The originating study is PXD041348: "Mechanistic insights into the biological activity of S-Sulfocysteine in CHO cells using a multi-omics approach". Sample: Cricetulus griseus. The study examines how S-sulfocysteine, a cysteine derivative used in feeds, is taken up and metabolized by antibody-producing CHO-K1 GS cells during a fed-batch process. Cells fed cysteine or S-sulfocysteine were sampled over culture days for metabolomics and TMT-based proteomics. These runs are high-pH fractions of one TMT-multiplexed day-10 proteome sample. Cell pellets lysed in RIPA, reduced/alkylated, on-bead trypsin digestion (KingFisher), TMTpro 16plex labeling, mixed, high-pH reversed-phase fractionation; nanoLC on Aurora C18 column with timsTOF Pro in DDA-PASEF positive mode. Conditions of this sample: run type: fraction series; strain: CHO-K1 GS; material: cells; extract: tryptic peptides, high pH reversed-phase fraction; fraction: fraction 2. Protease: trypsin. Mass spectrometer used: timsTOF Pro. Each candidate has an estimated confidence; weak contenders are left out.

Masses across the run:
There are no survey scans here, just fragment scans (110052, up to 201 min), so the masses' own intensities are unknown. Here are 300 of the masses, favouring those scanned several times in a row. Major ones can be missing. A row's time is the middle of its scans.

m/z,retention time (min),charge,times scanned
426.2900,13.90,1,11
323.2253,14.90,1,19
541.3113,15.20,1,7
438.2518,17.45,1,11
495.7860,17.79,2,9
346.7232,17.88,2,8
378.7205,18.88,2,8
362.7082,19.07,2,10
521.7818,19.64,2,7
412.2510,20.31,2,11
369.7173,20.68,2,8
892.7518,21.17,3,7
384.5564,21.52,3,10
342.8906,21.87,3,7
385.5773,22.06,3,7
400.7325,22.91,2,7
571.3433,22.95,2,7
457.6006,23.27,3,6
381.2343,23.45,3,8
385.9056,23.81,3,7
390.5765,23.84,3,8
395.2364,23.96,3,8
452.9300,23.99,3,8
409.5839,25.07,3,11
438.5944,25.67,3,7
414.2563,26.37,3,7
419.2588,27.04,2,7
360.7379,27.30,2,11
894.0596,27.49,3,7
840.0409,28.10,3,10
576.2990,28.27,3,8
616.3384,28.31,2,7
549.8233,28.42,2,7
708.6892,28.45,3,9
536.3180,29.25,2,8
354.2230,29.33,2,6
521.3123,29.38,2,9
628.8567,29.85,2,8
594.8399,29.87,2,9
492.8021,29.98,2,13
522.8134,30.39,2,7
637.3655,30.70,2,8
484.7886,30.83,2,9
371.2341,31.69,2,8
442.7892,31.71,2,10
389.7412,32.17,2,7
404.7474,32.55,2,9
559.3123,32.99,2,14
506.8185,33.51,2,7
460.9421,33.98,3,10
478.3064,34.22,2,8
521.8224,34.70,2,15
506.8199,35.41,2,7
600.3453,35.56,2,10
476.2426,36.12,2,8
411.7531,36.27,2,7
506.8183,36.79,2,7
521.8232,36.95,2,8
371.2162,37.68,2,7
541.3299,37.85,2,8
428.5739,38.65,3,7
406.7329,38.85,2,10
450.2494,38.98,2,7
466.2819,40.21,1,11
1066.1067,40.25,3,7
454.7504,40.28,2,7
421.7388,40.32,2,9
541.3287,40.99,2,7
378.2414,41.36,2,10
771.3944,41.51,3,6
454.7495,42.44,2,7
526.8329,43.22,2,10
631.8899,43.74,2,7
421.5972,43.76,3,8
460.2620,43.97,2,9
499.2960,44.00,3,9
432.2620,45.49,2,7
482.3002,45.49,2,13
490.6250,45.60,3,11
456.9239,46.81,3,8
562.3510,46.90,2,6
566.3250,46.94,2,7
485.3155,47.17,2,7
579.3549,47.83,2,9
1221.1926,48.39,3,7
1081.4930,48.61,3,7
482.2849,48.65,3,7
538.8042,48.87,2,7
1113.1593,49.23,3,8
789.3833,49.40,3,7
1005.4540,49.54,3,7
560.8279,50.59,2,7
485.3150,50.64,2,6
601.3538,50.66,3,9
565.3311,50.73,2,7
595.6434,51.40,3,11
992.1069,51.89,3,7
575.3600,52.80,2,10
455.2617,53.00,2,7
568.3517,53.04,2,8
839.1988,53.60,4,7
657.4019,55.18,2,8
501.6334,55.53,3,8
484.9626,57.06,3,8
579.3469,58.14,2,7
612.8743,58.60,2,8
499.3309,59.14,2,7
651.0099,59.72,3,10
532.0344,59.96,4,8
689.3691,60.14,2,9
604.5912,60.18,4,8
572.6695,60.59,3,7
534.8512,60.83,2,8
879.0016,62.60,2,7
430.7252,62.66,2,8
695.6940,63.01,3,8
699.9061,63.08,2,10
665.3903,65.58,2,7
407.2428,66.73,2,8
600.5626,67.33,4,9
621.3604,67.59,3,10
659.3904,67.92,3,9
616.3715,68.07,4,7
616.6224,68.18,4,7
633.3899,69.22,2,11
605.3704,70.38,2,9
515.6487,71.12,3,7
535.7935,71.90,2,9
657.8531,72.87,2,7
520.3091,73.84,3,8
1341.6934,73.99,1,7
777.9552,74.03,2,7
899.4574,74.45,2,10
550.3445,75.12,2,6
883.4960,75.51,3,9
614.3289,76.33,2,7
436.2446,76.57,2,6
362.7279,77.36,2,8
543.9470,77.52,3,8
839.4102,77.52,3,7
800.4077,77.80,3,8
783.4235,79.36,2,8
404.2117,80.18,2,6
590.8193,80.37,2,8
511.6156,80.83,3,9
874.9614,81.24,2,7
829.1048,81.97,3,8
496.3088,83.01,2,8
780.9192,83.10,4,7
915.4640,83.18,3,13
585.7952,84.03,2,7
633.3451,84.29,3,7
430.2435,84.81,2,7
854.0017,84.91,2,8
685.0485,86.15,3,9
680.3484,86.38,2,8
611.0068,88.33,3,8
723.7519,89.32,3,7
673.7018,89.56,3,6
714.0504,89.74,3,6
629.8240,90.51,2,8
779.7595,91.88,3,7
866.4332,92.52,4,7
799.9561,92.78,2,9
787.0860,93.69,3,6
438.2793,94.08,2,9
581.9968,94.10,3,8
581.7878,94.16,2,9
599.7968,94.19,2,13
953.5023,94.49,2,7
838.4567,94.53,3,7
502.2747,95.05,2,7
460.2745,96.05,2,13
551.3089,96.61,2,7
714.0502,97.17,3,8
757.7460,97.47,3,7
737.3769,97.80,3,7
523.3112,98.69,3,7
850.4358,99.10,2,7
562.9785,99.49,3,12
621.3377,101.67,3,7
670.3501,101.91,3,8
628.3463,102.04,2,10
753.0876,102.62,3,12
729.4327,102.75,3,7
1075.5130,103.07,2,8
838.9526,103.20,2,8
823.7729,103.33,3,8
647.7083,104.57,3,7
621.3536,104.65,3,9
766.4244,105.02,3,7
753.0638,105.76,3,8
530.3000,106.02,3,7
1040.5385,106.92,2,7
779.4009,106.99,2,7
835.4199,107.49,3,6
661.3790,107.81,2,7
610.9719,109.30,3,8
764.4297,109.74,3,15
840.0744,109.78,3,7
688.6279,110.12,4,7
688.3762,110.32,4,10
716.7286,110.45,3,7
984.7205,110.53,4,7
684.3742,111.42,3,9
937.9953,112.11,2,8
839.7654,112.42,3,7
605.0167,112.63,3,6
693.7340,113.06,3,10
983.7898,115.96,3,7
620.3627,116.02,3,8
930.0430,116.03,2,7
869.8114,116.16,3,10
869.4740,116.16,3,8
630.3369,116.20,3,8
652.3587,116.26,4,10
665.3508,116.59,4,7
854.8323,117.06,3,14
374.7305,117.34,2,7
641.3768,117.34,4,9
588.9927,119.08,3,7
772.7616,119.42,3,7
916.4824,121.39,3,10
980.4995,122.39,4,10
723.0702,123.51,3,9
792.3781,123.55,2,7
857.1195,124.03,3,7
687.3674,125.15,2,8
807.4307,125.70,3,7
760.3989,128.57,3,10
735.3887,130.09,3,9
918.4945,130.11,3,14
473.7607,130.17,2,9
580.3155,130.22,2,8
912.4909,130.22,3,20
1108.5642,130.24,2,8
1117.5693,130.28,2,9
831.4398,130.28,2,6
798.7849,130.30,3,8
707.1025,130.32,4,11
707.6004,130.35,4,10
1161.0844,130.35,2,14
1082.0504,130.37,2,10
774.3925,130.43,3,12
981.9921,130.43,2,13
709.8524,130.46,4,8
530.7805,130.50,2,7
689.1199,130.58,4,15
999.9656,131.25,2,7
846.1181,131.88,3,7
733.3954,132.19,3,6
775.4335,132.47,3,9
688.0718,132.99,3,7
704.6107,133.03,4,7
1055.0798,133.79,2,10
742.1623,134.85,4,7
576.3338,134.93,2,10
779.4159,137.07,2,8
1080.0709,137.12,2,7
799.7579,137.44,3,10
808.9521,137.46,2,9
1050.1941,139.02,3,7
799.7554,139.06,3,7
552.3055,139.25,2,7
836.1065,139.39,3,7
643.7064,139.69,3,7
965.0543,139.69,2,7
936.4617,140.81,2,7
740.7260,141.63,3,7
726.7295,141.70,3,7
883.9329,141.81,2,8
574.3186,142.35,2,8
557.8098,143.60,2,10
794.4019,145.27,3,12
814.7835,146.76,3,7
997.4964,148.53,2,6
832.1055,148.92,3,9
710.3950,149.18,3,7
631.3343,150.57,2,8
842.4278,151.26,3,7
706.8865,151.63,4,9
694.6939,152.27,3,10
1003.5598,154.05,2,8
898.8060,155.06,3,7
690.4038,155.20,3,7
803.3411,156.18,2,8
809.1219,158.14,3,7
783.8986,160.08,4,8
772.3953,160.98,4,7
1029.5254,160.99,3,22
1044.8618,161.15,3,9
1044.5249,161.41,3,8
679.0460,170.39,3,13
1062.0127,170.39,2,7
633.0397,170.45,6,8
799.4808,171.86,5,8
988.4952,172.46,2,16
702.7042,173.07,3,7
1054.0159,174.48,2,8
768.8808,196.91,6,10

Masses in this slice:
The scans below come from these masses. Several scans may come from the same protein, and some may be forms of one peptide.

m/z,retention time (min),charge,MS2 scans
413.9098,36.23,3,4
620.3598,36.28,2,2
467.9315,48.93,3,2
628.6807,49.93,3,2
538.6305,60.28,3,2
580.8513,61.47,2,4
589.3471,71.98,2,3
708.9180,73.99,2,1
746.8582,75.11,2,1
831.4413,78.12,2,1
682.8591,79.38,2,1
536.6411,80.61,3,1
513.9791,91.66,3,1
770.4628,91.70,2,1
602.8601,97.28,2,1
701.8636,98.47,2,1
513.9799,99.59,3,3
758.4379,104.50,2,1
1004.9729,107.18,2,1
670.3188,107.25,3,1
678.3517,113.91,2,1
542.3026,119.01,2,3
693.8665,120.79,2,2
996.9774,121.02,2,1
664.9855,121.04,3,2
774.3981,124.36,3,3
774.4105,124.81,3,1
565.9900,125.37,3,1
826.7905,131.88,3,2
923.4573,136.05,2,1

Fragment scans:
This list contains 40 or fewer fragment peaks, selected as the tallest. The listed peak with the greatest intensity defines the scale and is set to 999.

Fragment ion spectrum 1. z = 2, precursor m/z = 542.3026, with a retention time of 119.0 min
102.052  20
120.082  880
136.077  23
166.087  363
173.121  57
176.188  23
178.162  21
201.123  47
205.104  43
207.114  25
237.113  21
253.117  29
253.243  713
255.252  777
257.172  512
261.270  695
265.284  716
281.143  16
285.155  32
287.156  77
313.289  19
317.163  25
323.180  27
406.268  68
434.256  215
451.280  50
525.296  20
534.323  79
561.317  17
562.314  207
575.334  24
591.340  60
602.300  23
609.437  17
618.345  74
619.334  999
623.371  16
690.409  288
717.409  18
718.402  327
Ions assigned:
166.087 → y1 +F
253.117 → y2 +S
434.256 → b1 +[+304.2071]-E
562.314 → b2 +Q
619.334 → b3 +G
718.402 → b4 +V
534.323 → a2
591.340 → a3
690.409 → a4
201.123 → int(LS)
285.155 → int(QGV)
120.082 → imm(F)
Top candidate: [+304.2071]-EQGVLSF
Confidence in the match: 0.98

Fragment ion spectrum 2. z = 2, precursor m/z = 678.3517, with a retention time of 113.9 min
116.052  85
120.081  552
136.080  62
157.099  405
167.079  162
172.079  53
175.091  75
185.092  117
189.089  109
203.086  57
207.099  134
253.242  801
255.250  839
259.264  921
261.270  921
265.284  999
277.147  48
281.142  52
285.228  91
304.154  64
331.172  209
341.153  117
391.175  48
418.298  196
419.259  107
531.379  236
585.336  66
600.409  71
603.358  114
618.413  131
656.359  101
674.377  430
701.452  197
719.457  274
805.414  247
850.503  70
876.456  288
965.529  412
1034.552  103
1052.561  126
Ions assigned:
207.099 → y2 +ST
304.154 → y3 +P
391.175 → y4 +S
418.298 → b1 +[+304.2071]-I
531.379 → b2 +L
618.413 → b3 +S
719.457 → b4 +T
850.503 → b5 +M
965.529 → b6 +D
1052.561 → b7 +S
189.089 → y2-18
600.409 → b3-18
701.452 → b4-18
1034.552 → b7-18
Top candidate: [+304.2071]-ILSTMDSPST
Confidence in the match: 0.99

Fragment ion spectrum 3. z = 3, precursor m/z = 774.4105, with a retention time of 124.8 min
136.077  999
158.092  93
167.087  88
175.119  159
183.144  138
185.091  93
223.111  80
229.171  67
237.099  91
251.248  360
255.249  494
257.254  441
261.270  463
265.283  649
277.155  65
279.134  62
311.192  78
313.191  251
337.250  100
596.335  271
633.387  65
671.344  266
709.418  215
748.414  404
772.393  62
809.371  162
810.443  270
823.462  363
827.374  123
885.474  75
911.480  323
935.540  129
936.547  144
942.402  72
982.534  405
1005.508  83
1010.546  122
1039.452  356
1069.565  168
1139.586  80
Ions assigned:
175.119 → y1 +R
671.344 → y6
772.393 → y7 +T
885.474 → y8 +L
982.534 → y9 +P
1069.565 → y10 +S
633.387 → b3 +[+304.2071]-QSL
748.414 → b4 +D
911.480 → b5 +Y
1010.546 → b6 +V
1139.586 → b7 +E
158.092 → y1-17
279.134 → y5-17^2
136.077 → imm(Y)
Top candidate: [+304.2071]-QSLDYVELSPLTPSSPQR
Confidence in the match: 0.99
Another precursor seems to contribute: [+304.2071]-YQLNLPSYPDTEC[+57.0215]VYR, 3+, precursor 774.72. Ions: b2 596.335, b3 709.418, b4 823.462, y6 827.374, b5 936.547, y7 942.402, y8 1039.452

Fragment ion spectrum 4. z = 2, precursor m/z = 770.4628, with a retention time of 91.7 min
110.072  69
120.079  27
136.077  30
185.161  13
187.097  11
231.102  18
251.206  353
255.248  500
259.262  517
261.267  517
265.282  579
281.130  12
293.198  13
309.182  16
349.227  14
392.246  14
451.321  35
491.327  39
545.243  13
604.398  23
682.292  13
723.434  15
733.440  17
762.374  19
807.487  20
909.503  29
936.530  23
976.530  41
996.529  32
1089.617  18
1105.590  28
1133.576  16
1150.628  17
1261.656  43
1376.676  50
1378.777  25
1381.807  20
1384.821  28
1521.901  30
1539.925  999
Ions assigned:
451.321 → y1 +K[+304.2071]
807.487 → y4 +ENI
936.530 → y5 +E
392.246 → b1 +[+304.2071]-S
604.398 → b3 +VI
733.440 → b4 +E
976.530 → b6 +EN
1089.617 → b7 +I
1539.925 → p
Top candidate: [+304.2071]-SVIEENIK[+304.2071]
Confidence in the match: 0.90

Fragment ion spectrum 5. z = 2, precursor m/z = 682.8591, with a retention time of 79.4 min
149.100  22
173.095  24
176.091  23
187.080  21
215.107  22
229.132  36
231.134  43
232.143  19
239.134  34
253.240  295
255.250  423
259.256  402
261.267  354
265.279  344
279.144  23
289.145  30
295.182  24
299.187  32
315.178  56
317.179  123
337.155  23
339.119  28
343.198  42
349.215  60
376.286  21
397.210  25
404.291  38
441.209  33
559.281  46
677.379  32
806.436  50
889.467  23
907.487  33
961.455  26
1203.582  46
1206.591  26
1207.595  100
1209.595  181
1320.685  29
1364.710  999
Ions assigned:
232.143 → y2 +GR
559.281 → y5 +TPE
961.455 → y8 +SWE
806.436 → b4
907.487 → b5 +T
441.209 → y4-17
889.467 → b5-18
376.286 → a1
1364.710 → p
Top candidate: [+304.2071]-VSWETPEGR
Confidence in the match: 0.90

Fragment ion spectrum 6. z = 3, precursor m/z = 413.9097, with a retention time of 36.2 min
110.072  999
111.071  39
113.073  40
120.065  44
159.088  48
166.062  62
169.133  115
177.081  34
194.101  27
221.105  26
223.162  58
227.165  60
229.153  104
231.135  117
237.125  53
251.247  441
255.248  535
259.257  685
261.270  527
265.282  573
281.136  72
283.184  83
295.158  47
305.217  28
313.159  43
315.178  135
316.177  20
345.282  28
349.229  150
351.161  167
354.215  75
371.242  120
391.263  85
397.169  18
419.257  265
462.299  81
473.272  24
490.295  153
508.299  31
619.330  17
Ions assigned:
371.242 → y3 +PVR
508.299 → y4 +H
419.257 → b1 +[+304.2071]-N
490.295 → b2 +A
354.215 → y3-17
619.330 → y5-18
473.272 → b2-17
391.263 → a1
462.299 → a2
110.072 → imm(H)
305.217 → tag ion
Top candidate: [+304.2071]-NAIEHPVR
Confidence in the match: 0.98

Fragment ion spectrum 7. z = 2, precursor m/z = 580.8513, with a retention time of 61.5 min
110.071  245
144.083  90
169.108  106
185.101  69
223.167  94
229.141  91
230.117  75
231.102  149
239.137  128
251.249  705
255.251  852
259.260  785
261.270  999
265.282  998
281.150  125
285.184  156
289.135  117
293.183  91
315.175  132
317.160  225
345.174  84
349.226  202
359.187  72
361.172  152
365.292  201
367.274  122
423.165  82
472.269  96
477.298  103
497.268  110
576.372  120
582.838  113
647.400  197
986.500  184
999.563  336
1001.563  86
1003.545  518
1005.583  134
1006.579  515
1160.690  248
Ions assigned:
477.298 → b2 +[+304.2071]-TA
576.372 → b3 +V
647.400 → b4 +A
497.268 → y4-17
1160.690 → p
Top candidate: [+304.2071]-TAVAPIER
Confidence in the match: 0.90

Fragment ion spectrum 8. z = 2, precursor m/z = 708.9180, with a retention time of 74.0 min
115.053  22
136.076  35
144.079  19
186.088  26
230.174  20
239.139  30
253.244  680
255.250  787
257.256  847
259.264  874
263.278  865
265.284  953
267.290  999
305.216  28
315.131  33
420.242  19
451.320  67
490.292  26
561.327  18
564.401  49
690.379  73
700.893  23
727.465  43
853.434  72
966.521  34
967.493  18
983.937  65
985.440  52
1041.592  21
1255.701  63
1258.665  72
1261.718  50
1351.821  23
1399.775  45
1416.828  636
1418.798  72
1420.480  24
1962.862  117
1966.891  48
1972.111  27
Ions assigned:
451.320 → y1 +K[+304.2071]
564.401 → y2 +I
727.465 → y3 +Y
1041.592 → y6 +NAE
490.292 → b2 +[+304.2071]-AN
561.327 → b3 +A
690.379 → b4 +E
853.434 → b5 +Y
966.521 → b6 +I
420.242 → y4-17^2
1416.828 → p
136.076 → imm(Y)
305.216 → tag ion
Top candidate: [+304.2071]-ANAEYIK[+304.2071]
Confidence in the match: 0.90

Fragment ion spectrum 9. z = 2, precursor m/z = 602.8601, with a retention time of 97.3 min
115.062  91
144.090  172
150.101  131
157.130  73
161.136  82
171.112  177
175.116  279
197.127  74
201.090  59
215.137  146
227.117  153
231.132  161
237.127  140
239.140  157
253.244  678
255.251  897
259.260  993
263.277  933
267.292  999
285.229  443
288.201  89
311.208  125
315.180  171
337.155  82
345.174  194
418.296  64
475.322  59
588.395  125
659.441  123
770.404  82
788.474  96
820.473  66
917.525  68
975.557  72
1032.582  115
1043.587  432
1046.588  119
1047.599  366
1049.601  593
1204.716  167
Ions assigned:
175.116 → y1 +R
288.201 → y2 +I
418.296 → b1 +[+304.2071]-I
475.322 → b2 +G
588.395 → b3 +L
659.441 → b4 +A
788.474 → b5 +E
917.525 → b6 +E
770.404 → y7-17
1204.716 → p
Top candidate: [+304.2071]-IGLAEEIR
Confidence in the match: 0.90

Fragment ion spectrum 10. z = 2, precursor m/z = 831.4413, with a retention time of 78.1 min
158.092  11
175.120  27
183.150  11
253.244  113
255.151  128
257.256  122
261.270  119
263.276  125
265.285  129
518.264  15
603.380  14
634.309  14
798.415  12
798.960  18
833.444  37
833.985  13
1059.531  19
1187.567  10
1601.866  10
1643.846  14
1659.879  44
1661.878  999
Ions assigned:
175.120 → y1 +R
518.264 → y4 +QQS
1187.567 → y11
603.380 → b4
158.092 → y1-17
1661.878 → p
Top candidate: [+304.2071]-GLGAPLTDDQQSR
Confidence in the match: 0.90

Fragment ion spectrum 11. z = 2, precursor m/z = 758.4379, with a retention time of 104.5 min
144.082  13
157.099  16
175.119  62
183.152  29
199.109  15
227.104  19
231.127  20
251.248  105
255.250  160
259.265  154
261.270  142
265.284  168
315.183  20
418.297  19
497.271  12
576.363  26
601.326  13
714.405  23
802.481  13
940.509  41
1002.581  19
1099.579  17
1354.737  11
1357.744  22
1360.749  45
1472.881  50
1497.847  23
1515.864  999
Ions assigned:
175.119 → y1 +R
601.326 → y5
714.405 → y6 +L
940.509 → y8 +PE
418.297 → b1 +[+304.2071]-L
576.363 → b3 +GT
1002.581 → b7
497.271 → y4-17
1515.864 → p
Top candidate: [+304.2071]-LGTPELSPIER
Confidence in the match: 0.90

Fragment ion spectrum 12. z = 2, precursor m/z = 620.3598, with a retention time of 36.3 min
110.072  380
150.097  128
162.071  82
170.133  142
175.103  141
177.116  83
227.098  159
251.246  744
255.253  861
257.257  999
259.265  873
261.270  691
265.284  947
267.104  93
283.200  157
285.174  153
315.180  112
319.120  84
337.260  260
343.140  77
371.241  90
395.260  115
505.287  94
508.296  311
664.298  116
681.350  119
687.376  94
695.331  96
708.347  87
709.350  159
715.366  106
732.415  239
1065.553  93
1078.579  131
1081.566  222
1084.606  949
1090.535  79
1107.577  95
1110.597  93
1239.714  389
Ions assigned:
371.241 → y3 +PVR
508.296 → y4 +H
732.415 → b4
1239.714 → p
110.072 → imm(H)
Top candidate: [+304.2071]-NAIEHPVR
Confidence in the match: 0.90

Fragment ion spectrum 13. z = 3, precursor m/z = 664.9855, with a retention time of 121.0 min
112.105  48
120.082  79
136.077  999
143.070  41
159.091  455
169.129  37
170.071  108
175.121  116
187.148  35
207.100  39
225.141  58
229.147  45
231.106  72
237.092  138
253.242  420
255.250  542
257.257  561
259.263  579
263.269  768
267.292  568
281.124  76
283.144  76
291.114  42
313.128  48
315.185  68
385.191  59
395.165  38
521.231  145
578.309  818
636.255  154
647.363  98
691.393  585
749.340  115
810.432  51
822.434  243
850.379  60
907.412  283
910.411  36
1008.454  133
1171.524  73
Ions assigned:
175.121 → y1 +R
521.231 → y3 +C[+57.0215]W
636.255 → y4 +D
749.340 → y5 +I
850.379 → y6 +T
907.412 → y7 +G
1008.454 → y8 +T
1171.524 → y9 +Y
578.309 → b3 +[+304.2071]-GTD
691.393 → b4 +I
822.434 → b5 +M
136.077 → imm(Y)
159.091 → imm(W)
Top candidate: [+304.2071]-GTDIMYTGTIDC[+57.0215]WR
Confidence in the match: 0.99

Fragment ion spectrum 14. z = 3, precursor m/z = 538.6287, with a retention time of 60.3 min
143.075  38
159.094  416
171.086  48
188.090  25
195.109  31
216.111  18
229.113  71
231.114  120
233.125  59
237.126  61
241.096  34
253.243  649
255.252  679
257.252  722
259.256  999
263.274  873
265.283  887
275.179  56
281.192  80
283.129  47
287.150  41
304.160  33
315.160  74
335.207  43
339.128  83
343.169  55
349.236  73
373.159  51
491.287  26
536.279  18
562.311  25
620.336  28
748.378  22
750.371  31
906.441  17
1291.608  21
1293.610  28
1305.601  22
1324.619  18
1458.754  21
Ions assigned:
304.160 → y2 +ER
491.287 → b1 +[+304.2071]-W
620.336 → b2 +E
159.094 → imm(W)
Top candidate: [+304.2071]-WEEK[+304.2071]EER
Confidence in the match: 0.90

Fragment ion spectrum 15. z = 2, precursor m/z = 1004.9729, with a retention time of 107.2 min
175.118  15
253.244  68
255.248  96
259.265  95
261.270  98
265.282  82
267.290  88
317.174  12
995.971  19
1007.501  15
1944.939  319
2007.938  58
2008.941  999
Ions assigned:
175.118 → y1 +R
995.971 → p-18^2
2008.941 → p
Top candidate: [+304.2071]-GTDIM[+15.9949]YTGTIDC[+57.0215]WR
Confidence in the match: 0.60
Other candidates: something unlisted (prob. 0.40)

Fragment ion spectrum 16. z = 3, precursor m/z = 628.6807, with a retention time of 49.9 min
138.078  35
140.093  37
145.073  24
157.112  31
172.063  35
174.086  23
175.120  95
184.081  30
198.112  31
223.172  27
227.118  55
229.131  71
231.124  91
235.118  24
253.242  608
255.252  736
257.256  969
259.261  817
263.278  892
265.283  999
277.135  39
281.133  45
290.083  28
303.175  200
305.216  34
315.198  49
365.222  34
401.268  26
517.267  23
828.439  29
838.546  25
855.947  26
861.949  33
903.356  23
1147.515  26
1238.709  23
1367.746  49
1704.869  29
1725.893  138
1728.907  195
Ions assigned:
175.120 → y1 +R
303.175 → y2 +Q
517.267 → y4 +VD
1147.515 → y9
1238.709 → b5
1367.746 → b6 +E
903.356 → y7-17
Top candidate: [+304.2071]-K[+304.2071]QVNC[+57.0215]EVDQR
Confidence in the match: 0.90

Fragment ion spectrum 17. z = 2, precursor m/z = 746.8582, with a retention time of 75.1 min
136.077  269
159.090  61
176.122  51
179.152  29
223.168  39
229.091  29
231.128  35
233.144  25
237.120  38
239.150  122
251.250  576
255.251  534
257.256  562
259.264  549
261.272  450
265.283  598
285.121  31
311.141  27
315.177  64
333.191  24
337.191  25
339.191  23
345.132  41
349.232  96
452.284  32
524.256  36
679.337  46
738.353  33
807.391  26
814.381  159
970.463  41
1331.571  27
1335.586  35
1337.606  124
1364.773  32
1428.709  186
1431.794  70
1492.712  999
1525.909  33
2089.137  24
Ions assigned:
814.381 → y7
679.337 → b3 +[+304.2071]-C[+57.0215]VD
807.391 → b5 +GA
970.463 → b6 +Y
738.353 → p-17^2
1492.712 → p
136.077 → imm(Y)
Top candidate: [+304.2071]-C[+57.0215]VDGAYFNSR
Confidence in the match: 0.90

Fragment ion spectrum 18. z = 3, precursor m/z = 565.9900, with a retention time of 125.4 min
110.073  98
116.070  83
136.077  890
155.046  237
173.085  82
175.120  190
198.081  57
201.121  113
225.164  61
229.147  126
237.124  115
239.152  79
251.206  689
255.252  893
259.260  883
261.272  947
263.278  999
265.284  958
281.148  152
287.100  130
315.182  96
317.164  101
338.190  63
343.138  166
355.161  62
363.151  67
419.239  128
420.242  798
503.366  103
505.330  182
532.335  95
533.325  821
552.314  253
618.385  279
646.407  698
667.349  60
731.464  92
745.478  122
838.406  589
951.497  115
Ions assigned:
175.120 → y1 +R
552.314 → y4 +ITY
667.349 → y5 +D
838.406 → y7 +GN
951.497 → y8 +I
420.242 → b1 +[+304.2071]-D
533.325 → b2 +I
646.407 → b3 +I
745.478 → b4 +V
505.330 → a2
287.100 → int(GND)
136.077 → imm(Y)
Top candidate: [+304.2071]-DIIVIGNDITYR
Confidence in the match: 0.99

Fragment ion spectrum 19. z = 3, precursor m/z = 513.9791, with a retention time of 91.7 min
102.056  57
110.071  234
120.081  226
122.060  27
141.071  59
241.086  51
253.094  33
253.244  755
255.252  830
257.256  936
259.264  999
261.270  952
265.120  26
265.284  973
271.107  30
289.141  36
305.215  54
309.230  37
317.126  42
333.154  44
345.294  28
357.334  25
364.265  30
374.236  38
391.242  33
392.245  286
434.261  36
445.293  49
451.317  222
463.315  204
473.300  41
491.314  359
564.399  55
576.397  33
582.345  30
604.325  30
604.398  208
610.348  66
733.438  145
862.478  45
Same neutral mass as scan 4, in a different charge state and at about the same time. The peaks in common include scan 4's b1, b3, b4 and y1.
Ions assigned:
451.317 → y1 +K[+304.2071]
564.399 → y2 +I
392.245 → b1 +[+304.2071]-S
491.314 → b2 +V
604.398 → b3 +I
733.438 → b4 +E
862.478 → b5 +E
473.300 → b2-18
463.315 → a2
576.397 → a3
102.056 → imm(E)
305.215 → tag ion
Top candidate: [+304.2071]-SVIEENIK[+304.2071]
Confidence in the match: 0.99

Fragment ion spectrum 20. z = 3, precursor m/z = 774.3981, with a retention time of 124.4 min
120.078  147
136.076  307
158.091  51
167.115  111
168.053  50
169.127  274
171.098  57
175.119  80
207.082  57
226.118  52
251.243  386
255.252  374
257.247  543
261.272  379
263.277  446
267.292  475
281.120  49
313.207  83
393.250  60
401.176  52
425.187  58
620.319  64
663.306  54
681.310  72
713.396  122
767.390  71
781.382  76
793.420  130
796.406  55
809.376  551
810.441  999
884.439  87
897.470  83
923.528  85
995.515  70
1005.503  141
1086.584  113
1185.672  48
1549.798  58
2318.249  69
Ions assigned:
175.119 → y1 +R
713.396 → y6
810.441 → y7 +P
923.528 → y8 +I
1086.584 → y9 +Y
1185.672 → y10 +V
681.310 → b3 +[+304.2071]-EC[+57.0215]S
809.376 → b4 +Q
1005.503 → b6 +PV
158.091 → y1-17
793.420 → y7-17
663.306 → b3-18
781.382 → a4
136.076 → imm(Y)
Top candidate: [+304.2071]-EC[+57.0215]SQPVMVYIPPQAELR
Confidence in the match: 0.99

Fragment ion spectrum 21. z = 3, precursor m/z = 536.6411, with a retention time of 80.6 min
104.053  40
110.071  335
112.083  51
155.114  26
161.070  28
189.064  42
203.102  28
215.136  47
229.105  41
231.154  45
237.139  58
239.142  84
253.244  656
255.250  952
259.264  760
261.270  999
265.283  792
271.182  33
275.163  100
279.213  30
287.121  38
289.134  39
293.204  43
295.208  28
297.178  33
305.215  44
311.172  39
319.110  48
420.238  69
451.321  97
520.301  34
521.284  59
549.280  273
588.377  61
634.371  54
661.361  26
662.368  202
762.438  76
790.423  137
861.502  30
Ions assigned:
451.321 → y1 +K[+304.2071]
588.377 → y2 +H
420.238 → b1 +[+304.2071]-D
549.280 → b2 +E
662.368 → b3 +L
790.423 → b4 +Q
521.284 → a2
634.371 → a3
104.053 → imm(M)
110.071 → imm(H)
305.215 → tag ion
Top candidate: [+304.2071]-DELQVMHK[+304.2071]
Confidence in the match: 0.99

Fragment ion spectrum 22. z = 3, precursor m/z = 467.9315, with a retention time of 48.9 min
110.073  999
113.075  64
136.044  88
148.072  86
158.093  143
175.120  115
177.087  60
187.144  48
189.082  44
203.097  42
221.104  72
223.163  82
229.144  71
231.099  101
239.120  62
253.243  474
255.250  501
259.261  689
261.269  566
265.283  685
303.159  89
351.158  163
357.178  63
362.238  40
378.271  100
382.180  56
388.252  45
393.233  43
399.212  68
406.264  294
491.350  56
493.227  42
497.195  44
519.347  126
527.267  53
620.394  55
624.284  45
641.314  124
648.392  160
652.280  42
Ions assigned:
175.120 → y1 +R
399.212 → y3 +HS
527.267 → y4 +Q
641.314 → y5 +N
406.264 → b1 +[+304.2071]-T
519.347 → b2 +L
648.392 → b3 +E
158.093 → y1-17
624.284 → y5-17
378.271 → a1
491.350 → a2
620.394 → a3
357.178 → int(ELN)
110.073 → imm(H)
Top candidate: [+304.2071]-TLELNQHSR
Confidence in the match: 0.99

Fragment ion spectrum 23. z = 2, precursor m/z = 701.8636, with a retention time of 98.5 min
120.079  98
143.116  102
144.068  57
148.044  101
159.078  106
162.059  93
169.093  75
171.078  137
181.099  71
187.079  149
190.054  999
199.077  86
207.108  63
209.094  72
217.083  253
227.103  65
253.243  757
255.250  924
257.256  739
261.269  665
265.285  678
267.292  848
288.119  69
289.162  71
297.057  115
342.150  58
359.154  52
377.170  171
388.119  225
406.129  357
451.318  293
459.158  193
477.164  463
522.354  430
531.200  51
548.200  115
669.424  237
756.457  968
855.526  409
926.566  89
Ions assigned:
451.318 → y1 +K[+304.2071]
522.354 → y2 +A
669.424 → y3 +F
756.457 → y4 +S
855.526 → y5 +V
926.566 → y6 +A
190.054 → b1 +[+42.0106]-M[+15.9949]
406.129 → b3 +TD
477.164 → b4 +A
548.200 → b5 +A
227.103 → b2-64
388.119 → b3-18
459.158 → b4-18
162.059 → a1
217.083 → int(TD)
288.119 → int(TDA)
359.154 → int(TDAA)
120.079 → imm(F)
Top candidate: [+42.0106]-M[+15.9949]TDAAVSFAK[+304.2071]
Confidence in the match: 0.99

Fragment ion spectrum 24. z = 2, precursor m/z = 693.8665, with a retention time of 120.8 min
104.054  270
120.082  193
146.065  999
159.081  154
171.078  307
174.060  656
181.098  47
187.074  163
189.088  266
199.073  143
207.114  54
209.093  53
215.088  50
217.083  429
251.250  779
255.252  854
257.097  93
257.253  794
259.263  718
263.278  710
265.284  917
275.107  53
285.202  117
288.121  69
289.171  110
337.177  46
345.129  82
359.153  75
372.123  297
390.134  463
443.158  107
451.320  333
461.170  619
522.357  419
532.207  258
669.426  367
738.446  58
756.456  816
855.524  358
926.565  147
Against scan 23, the neutral mass is about 15.99 Da lighter. Shared peaks include that scan's y1, y2, y3, y4, y5 and y6. Shifted by that mass: that scan's b1 to 174.060, b3 to 390.134, b4 to 461.170, b5 to 532.207.
Ions assigned:
451.320 → y1 +K[+304.2071]
522.357 → y2 +A
669.426 → y3 +F
756.456 → y4 +S
855.524 → y5 +V
926.565 → y6 +A
174.060 → b1 +[+42.0106]-M
275.107 → b2 +T
390.134 → b3 +D
461.170 → b4 +A
532.207 → b5 +A
738.446 → y4-18
257.097 → b2-18
372.123 → b3-18
443.158 → b4-18
146.065 → a1
189.088 → int(TD-28)
199.073 → int(TD-18)
217.083 → int(TD)
288.121 → int(TDA)
104.054 → imm(M)
120.082 → imm(F)
Top candidate: [+42.0106]-MTDAAVSFAK[+304.2071]
Confidence in the match: 0.99

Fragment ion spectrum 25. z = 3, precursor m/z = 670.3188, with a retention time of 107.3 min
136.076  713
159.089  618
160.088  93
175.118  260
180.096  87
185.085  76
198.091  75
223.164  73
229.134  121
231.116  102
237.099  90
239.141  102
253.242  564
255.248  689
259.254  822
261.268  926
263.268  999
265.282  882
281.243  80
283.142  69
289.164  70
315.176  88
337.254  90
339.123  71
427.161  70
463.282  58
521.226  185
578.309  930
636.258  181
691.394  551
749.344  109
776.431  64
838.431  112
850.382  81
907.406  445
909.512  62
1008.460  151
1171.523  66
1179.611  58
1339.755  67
Against scan 13, this peptide measures about 16.00 Da heavier. Recurring here: scan 13's y1, y3, y4, y5, y6, y7, y8 and y9. Moved by the same mass: that scan's b5 to 838.431.
Ions assigned:
175.118 → y1 +R
521.226 → y3 +C[+57.0215]W
636.258 → y4 +D
749.344 → y5 +I
850.382 → y6 +T
907.406 → y7 +G
1008.460 → y8 +T
1171.523 → y9 +Y
463.282 → b2 +[+304.2071]-GT
578.309 → b3 +D
691.394 → b4 +I
838.431 → b5 +M[+15.9949]
136.076 → imm(Y)
159.089 → imm(W)
Top candidate: [+304.2071]-GTDIM[+15.9949]YTGTIDC[+57.0215]WR
Confidence in the match: 0.99

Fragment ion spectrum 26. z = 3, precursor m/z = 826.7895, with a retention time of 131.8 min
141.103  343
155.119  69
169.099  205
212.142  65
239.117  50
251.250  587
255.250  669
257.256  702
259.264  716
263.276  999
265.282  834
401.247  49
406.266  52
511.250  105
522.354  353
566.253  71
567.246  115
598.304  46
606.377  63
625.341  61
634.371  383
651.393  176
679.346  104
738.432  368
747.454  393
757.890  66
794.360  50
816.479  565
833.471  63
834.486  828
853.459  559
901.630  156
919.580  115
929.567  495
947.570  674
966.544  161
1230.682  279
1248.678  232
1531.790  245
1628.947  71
Ions assigned:
522.354 → y2 +AK[+304.2071]
651.393 → y3 +E
738.432 → y4 +S
853.459 → y5 +D
966.544 → y6 +L
1248.678 → y9 +PAN
1531.790 → y12 +PAD
406.266 → b1 +[+304.2071]-T
634.371 → b3 +VE
747.454 → b4 +L
834.486 → b5 +S
947.570 → b6 +I
1230.682 → b9 +PAD
757.890 → y12-17^2
816.479 → b5-18
929.567 → b6-18
606.377 → a3
919.580 → a6
511.250 → int(PANLD)
566.253 → int(PADPAN)
Top candidate: [+304.2071]-TVELSIPADPANLDSEAK[+304.2071]
Confidence in the match: 0.99

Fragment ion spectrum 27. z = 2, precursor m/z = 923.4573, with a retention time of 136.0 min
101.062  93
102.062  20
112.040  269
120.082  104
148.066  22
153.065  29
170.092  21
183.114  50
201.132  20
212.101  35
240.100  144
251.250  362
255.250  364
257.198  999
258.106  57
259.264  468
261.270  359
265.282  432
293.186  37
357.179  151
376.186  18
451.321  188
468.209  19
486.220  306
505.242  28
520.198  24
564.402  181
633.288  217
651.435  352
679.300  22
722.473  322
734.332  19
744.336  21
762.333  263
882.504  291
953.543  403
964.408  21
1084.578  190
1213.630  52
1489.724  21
Ions assigned:
451.321 → y1 +K[+304.2071]
564.402 → y2 +L
651.435 → y3 +S
722.473 → y4 +A
882.504 → y5 +C[+57.0215]
953.543 → y6 +A
1084.578 → y7 +M
1213.630 → y8 +E
1489.724 → y10 +EF
258.106 → b2 +[+42.0106]-SQ
357.179 → b3 +V
486.220 → b4 +E
633.288 → b5 +F
762.333 → b6 +E
964.408 → b8 +MA
240.100 → b2-18
468.209 → b4-18
734.332 → a6
376.186 → int(VEF)
120.082 → imm(F)
Top candidate: [+42.0106]-SQVEFEMAC[+57.0215]ASLK[+304.2071]
Confidence in the match: 0.99

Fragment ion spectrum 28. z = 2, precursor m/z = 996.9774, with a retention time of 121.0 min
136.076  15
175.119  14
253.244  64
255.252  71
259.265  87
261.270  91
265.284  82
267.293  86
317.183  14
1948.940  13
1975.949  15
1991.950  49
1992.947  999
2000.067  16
Ions assigned:
175.119 → y1 +R
1992.947 → p
136.076 → imm(Y)
Top candidate: [+304.2071]-GTDIMYTGTIDC[+57.0215]WR
Confidence in the match: 0.60
Other candidates: something unlisted (prob. 0.40)

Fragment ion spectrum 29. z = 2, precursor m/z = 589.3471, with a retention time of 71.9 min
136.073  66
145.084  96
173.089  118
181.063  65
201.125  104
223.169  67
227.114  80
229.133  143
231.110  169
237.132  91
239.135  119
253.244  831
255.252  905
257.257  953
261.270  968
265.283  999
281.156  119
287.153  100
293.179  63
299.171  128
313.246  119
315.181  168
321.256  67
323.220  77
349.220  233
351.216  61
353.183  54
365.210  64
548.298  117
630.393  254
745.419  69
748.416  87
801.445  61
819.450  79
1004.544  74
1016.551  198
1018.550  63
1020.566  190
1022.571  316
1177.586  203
Ions assigned:
630.393 → y6
745.419 → y7 +D
548.298 → b2 +[+304.2071]-QD
748.416 → b4 +LS
819.450 → b5 +A
801.445 → b5-18
Top candidate: [+304.2071]-QDLSAIAR
Confidence in the match: 0.90

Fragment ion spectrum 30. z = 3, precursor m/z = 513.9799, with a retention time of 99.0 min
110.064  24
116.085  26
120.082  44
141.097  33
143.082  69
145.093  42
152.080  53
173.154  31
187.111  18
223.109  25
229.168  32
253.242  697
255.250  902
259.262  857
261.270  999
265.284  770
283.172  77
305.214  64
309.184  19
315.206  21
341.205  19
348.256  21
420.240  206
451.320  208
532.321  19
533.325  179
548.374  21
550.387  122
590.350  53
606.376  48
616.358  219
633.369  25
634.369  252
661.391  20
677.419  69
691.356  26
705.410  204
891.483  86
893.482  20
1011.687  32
Ions assigned:
451.320 → y1 +K[+304.2071]
550.387 → y2 +V
420.240 → b1 +[+304.2071]-D
533.325 → b2 +L
634.369 → b3 +T
705.410 → b4 +A
891.483 → b6 +AD
616.358 → b3-18
606.376 → a3
677.419 → a4
305.214 → tag ion
Top candidate: [+304.2071]-DLTAADVVK[+304.2071]
Confidence in the match: 0.99

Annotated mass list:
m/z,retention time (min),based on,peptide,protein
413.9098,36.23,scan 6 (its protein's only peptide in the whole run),[+304.2071]-NAIEHPVR,Tm9sf2 (rests on one peptide)
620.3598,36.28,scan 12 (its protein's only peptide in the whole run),[+304.2071]-NAIEHPVR,Tm9sf2 (rests on one peptide)
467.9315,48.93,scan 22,[+304.2071]-TLELNQHSR,Acaca
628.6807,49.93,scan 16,[+304.2071]-K[+304.2071]QVNC[+57.0215]EVDQR,Acaca
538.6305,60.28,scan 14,[+304.2071]-WEEK[+304.2071]EER,Lclat1
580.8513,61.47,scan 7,[+304.2071]-TAVAPIER,Slc25a5
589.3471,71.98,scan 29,[+304.2071]-QDLSAIAR,Cops7a
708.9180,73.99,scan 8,[+304.2071]-ANAEYIK[+304.2071],Acaca
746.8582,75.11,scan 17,[+304.2071]-C[+57.0215]VDGAYFNSR,Sushi repeat-containing protein SRPX (G3GSF3)
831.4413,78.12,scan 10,[+304.2071]-GLGAPLTDDQQSR,Triobp
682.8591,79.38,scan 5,[+304.2071]-VSWETPEGR,Sushi repeat-containing protein SRPX (G3GSF3)
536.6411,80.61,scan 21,[+304.2071]-DELQVMHK[+304.2071],Triobp
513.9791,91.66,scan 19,[+304.2071]-SVIEENIK[+304.2071],Acaca
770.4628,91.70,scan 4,[+304.2071]-SVIEENIK[+304.2071],Acaca
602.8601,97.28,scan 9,[+304.2071]-IGLAEEIR,Acaca
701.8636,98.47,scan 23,[+42.0106]-M[+15.9949]TDAAVSFAK[+304.2071],Slc25a5
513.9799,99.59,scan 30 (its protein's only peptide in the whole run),[+304.2071]-DLTAADVVK[+304.2071],Ralbp1 (rests on one peptide)
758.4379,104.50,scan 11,[+304.2071]-LGTPELSPIER,Acaca
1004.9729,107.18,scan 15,[+304.2071]-GTDIM[+15.9949]YTGTIDC[+57.0215]WR (uncertain),"Slc25a5, if the peptide is right"
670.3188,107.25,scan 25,[+304.2071]-GTDIM[+15.9949]YTGTIDC[+57.0215]WR,Slc25a5
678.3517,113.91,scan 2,[+304.2071]-ILSTMDSPST,Acaca
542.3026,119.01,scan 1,[+304.2071]-EQGVLSF,Slc25a5
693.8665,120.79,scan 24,[+42.0106]-MTDAAVSFAK[+304.2071],Slc25a5
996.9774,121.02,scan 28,[+304.2071]-GTDIMYTGTIDC[+57.0215]WR (uncertain),"Slc25a5, if the peptide is right"
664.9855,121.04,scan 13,[+304.2071]-GTDIMYTGTIDC[+57.0215]WR,Slc25a5
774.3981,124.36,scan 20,[+304.2071]-EC[+57.0215]SQPVMVYIPPQAELR,Acaca
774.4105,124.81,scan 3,[+304.2071]-QSLDYVELSPLTPSSPQR,Triobp
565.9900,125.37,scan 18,[+304.2071]-DIIVIGNDITYR,Acaca
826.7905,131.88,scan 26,[+304.2071]-TVELSIPADPANLDSEAK[+304.2071],Acaca
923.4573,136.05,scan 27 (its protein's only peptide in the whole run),[+42.0106]-SQVEFEMAC[+57.0215]ASLK[+304.2071],Diazepam-binding inhibitor-like 5 (G3HTG7) (rests on one peptide)

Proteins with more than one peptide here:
- Scans 1, 7, 13, 23, 24 and 25: 4 peptides of ADP/ATP translocase (Slc25a5, A0A8C2LJ81). These scans cover residues 1-10, 24-31, 64-70 and 246-259 of its 298 residues. Scans 15 and 28 may belong here too.
- Scans 2, 4, 8, 9, 11, 16, 18, 19, 20, 22 and 26: 10 peptides of Acetyl-CoA carboxylase 1 (Acaca, A0A8C2N3F7). These scans cover residues 48-56, 202-208, 1376-1385, 1714-1725, 1762-1769, 2030-2047, 2111-2127, 2189-2199, 2324-2331 and 2375-2384 of its 2384 residues.
- Scans 3, 10 and 21: 3 peptides of TRIO and F-actin binding protein (Triobp, A0A8C2MDZ2). These scans cover residues 1566-1583, 1635-1647 and 1931-1938 of its 1990 residues.
- Scans 5 and 17: 2 peptides of Sushi repeat-containing protein SRPX (I79_000564, G3GSF3). These scans cover residues 9-18 and 77-85 of its 340 residues.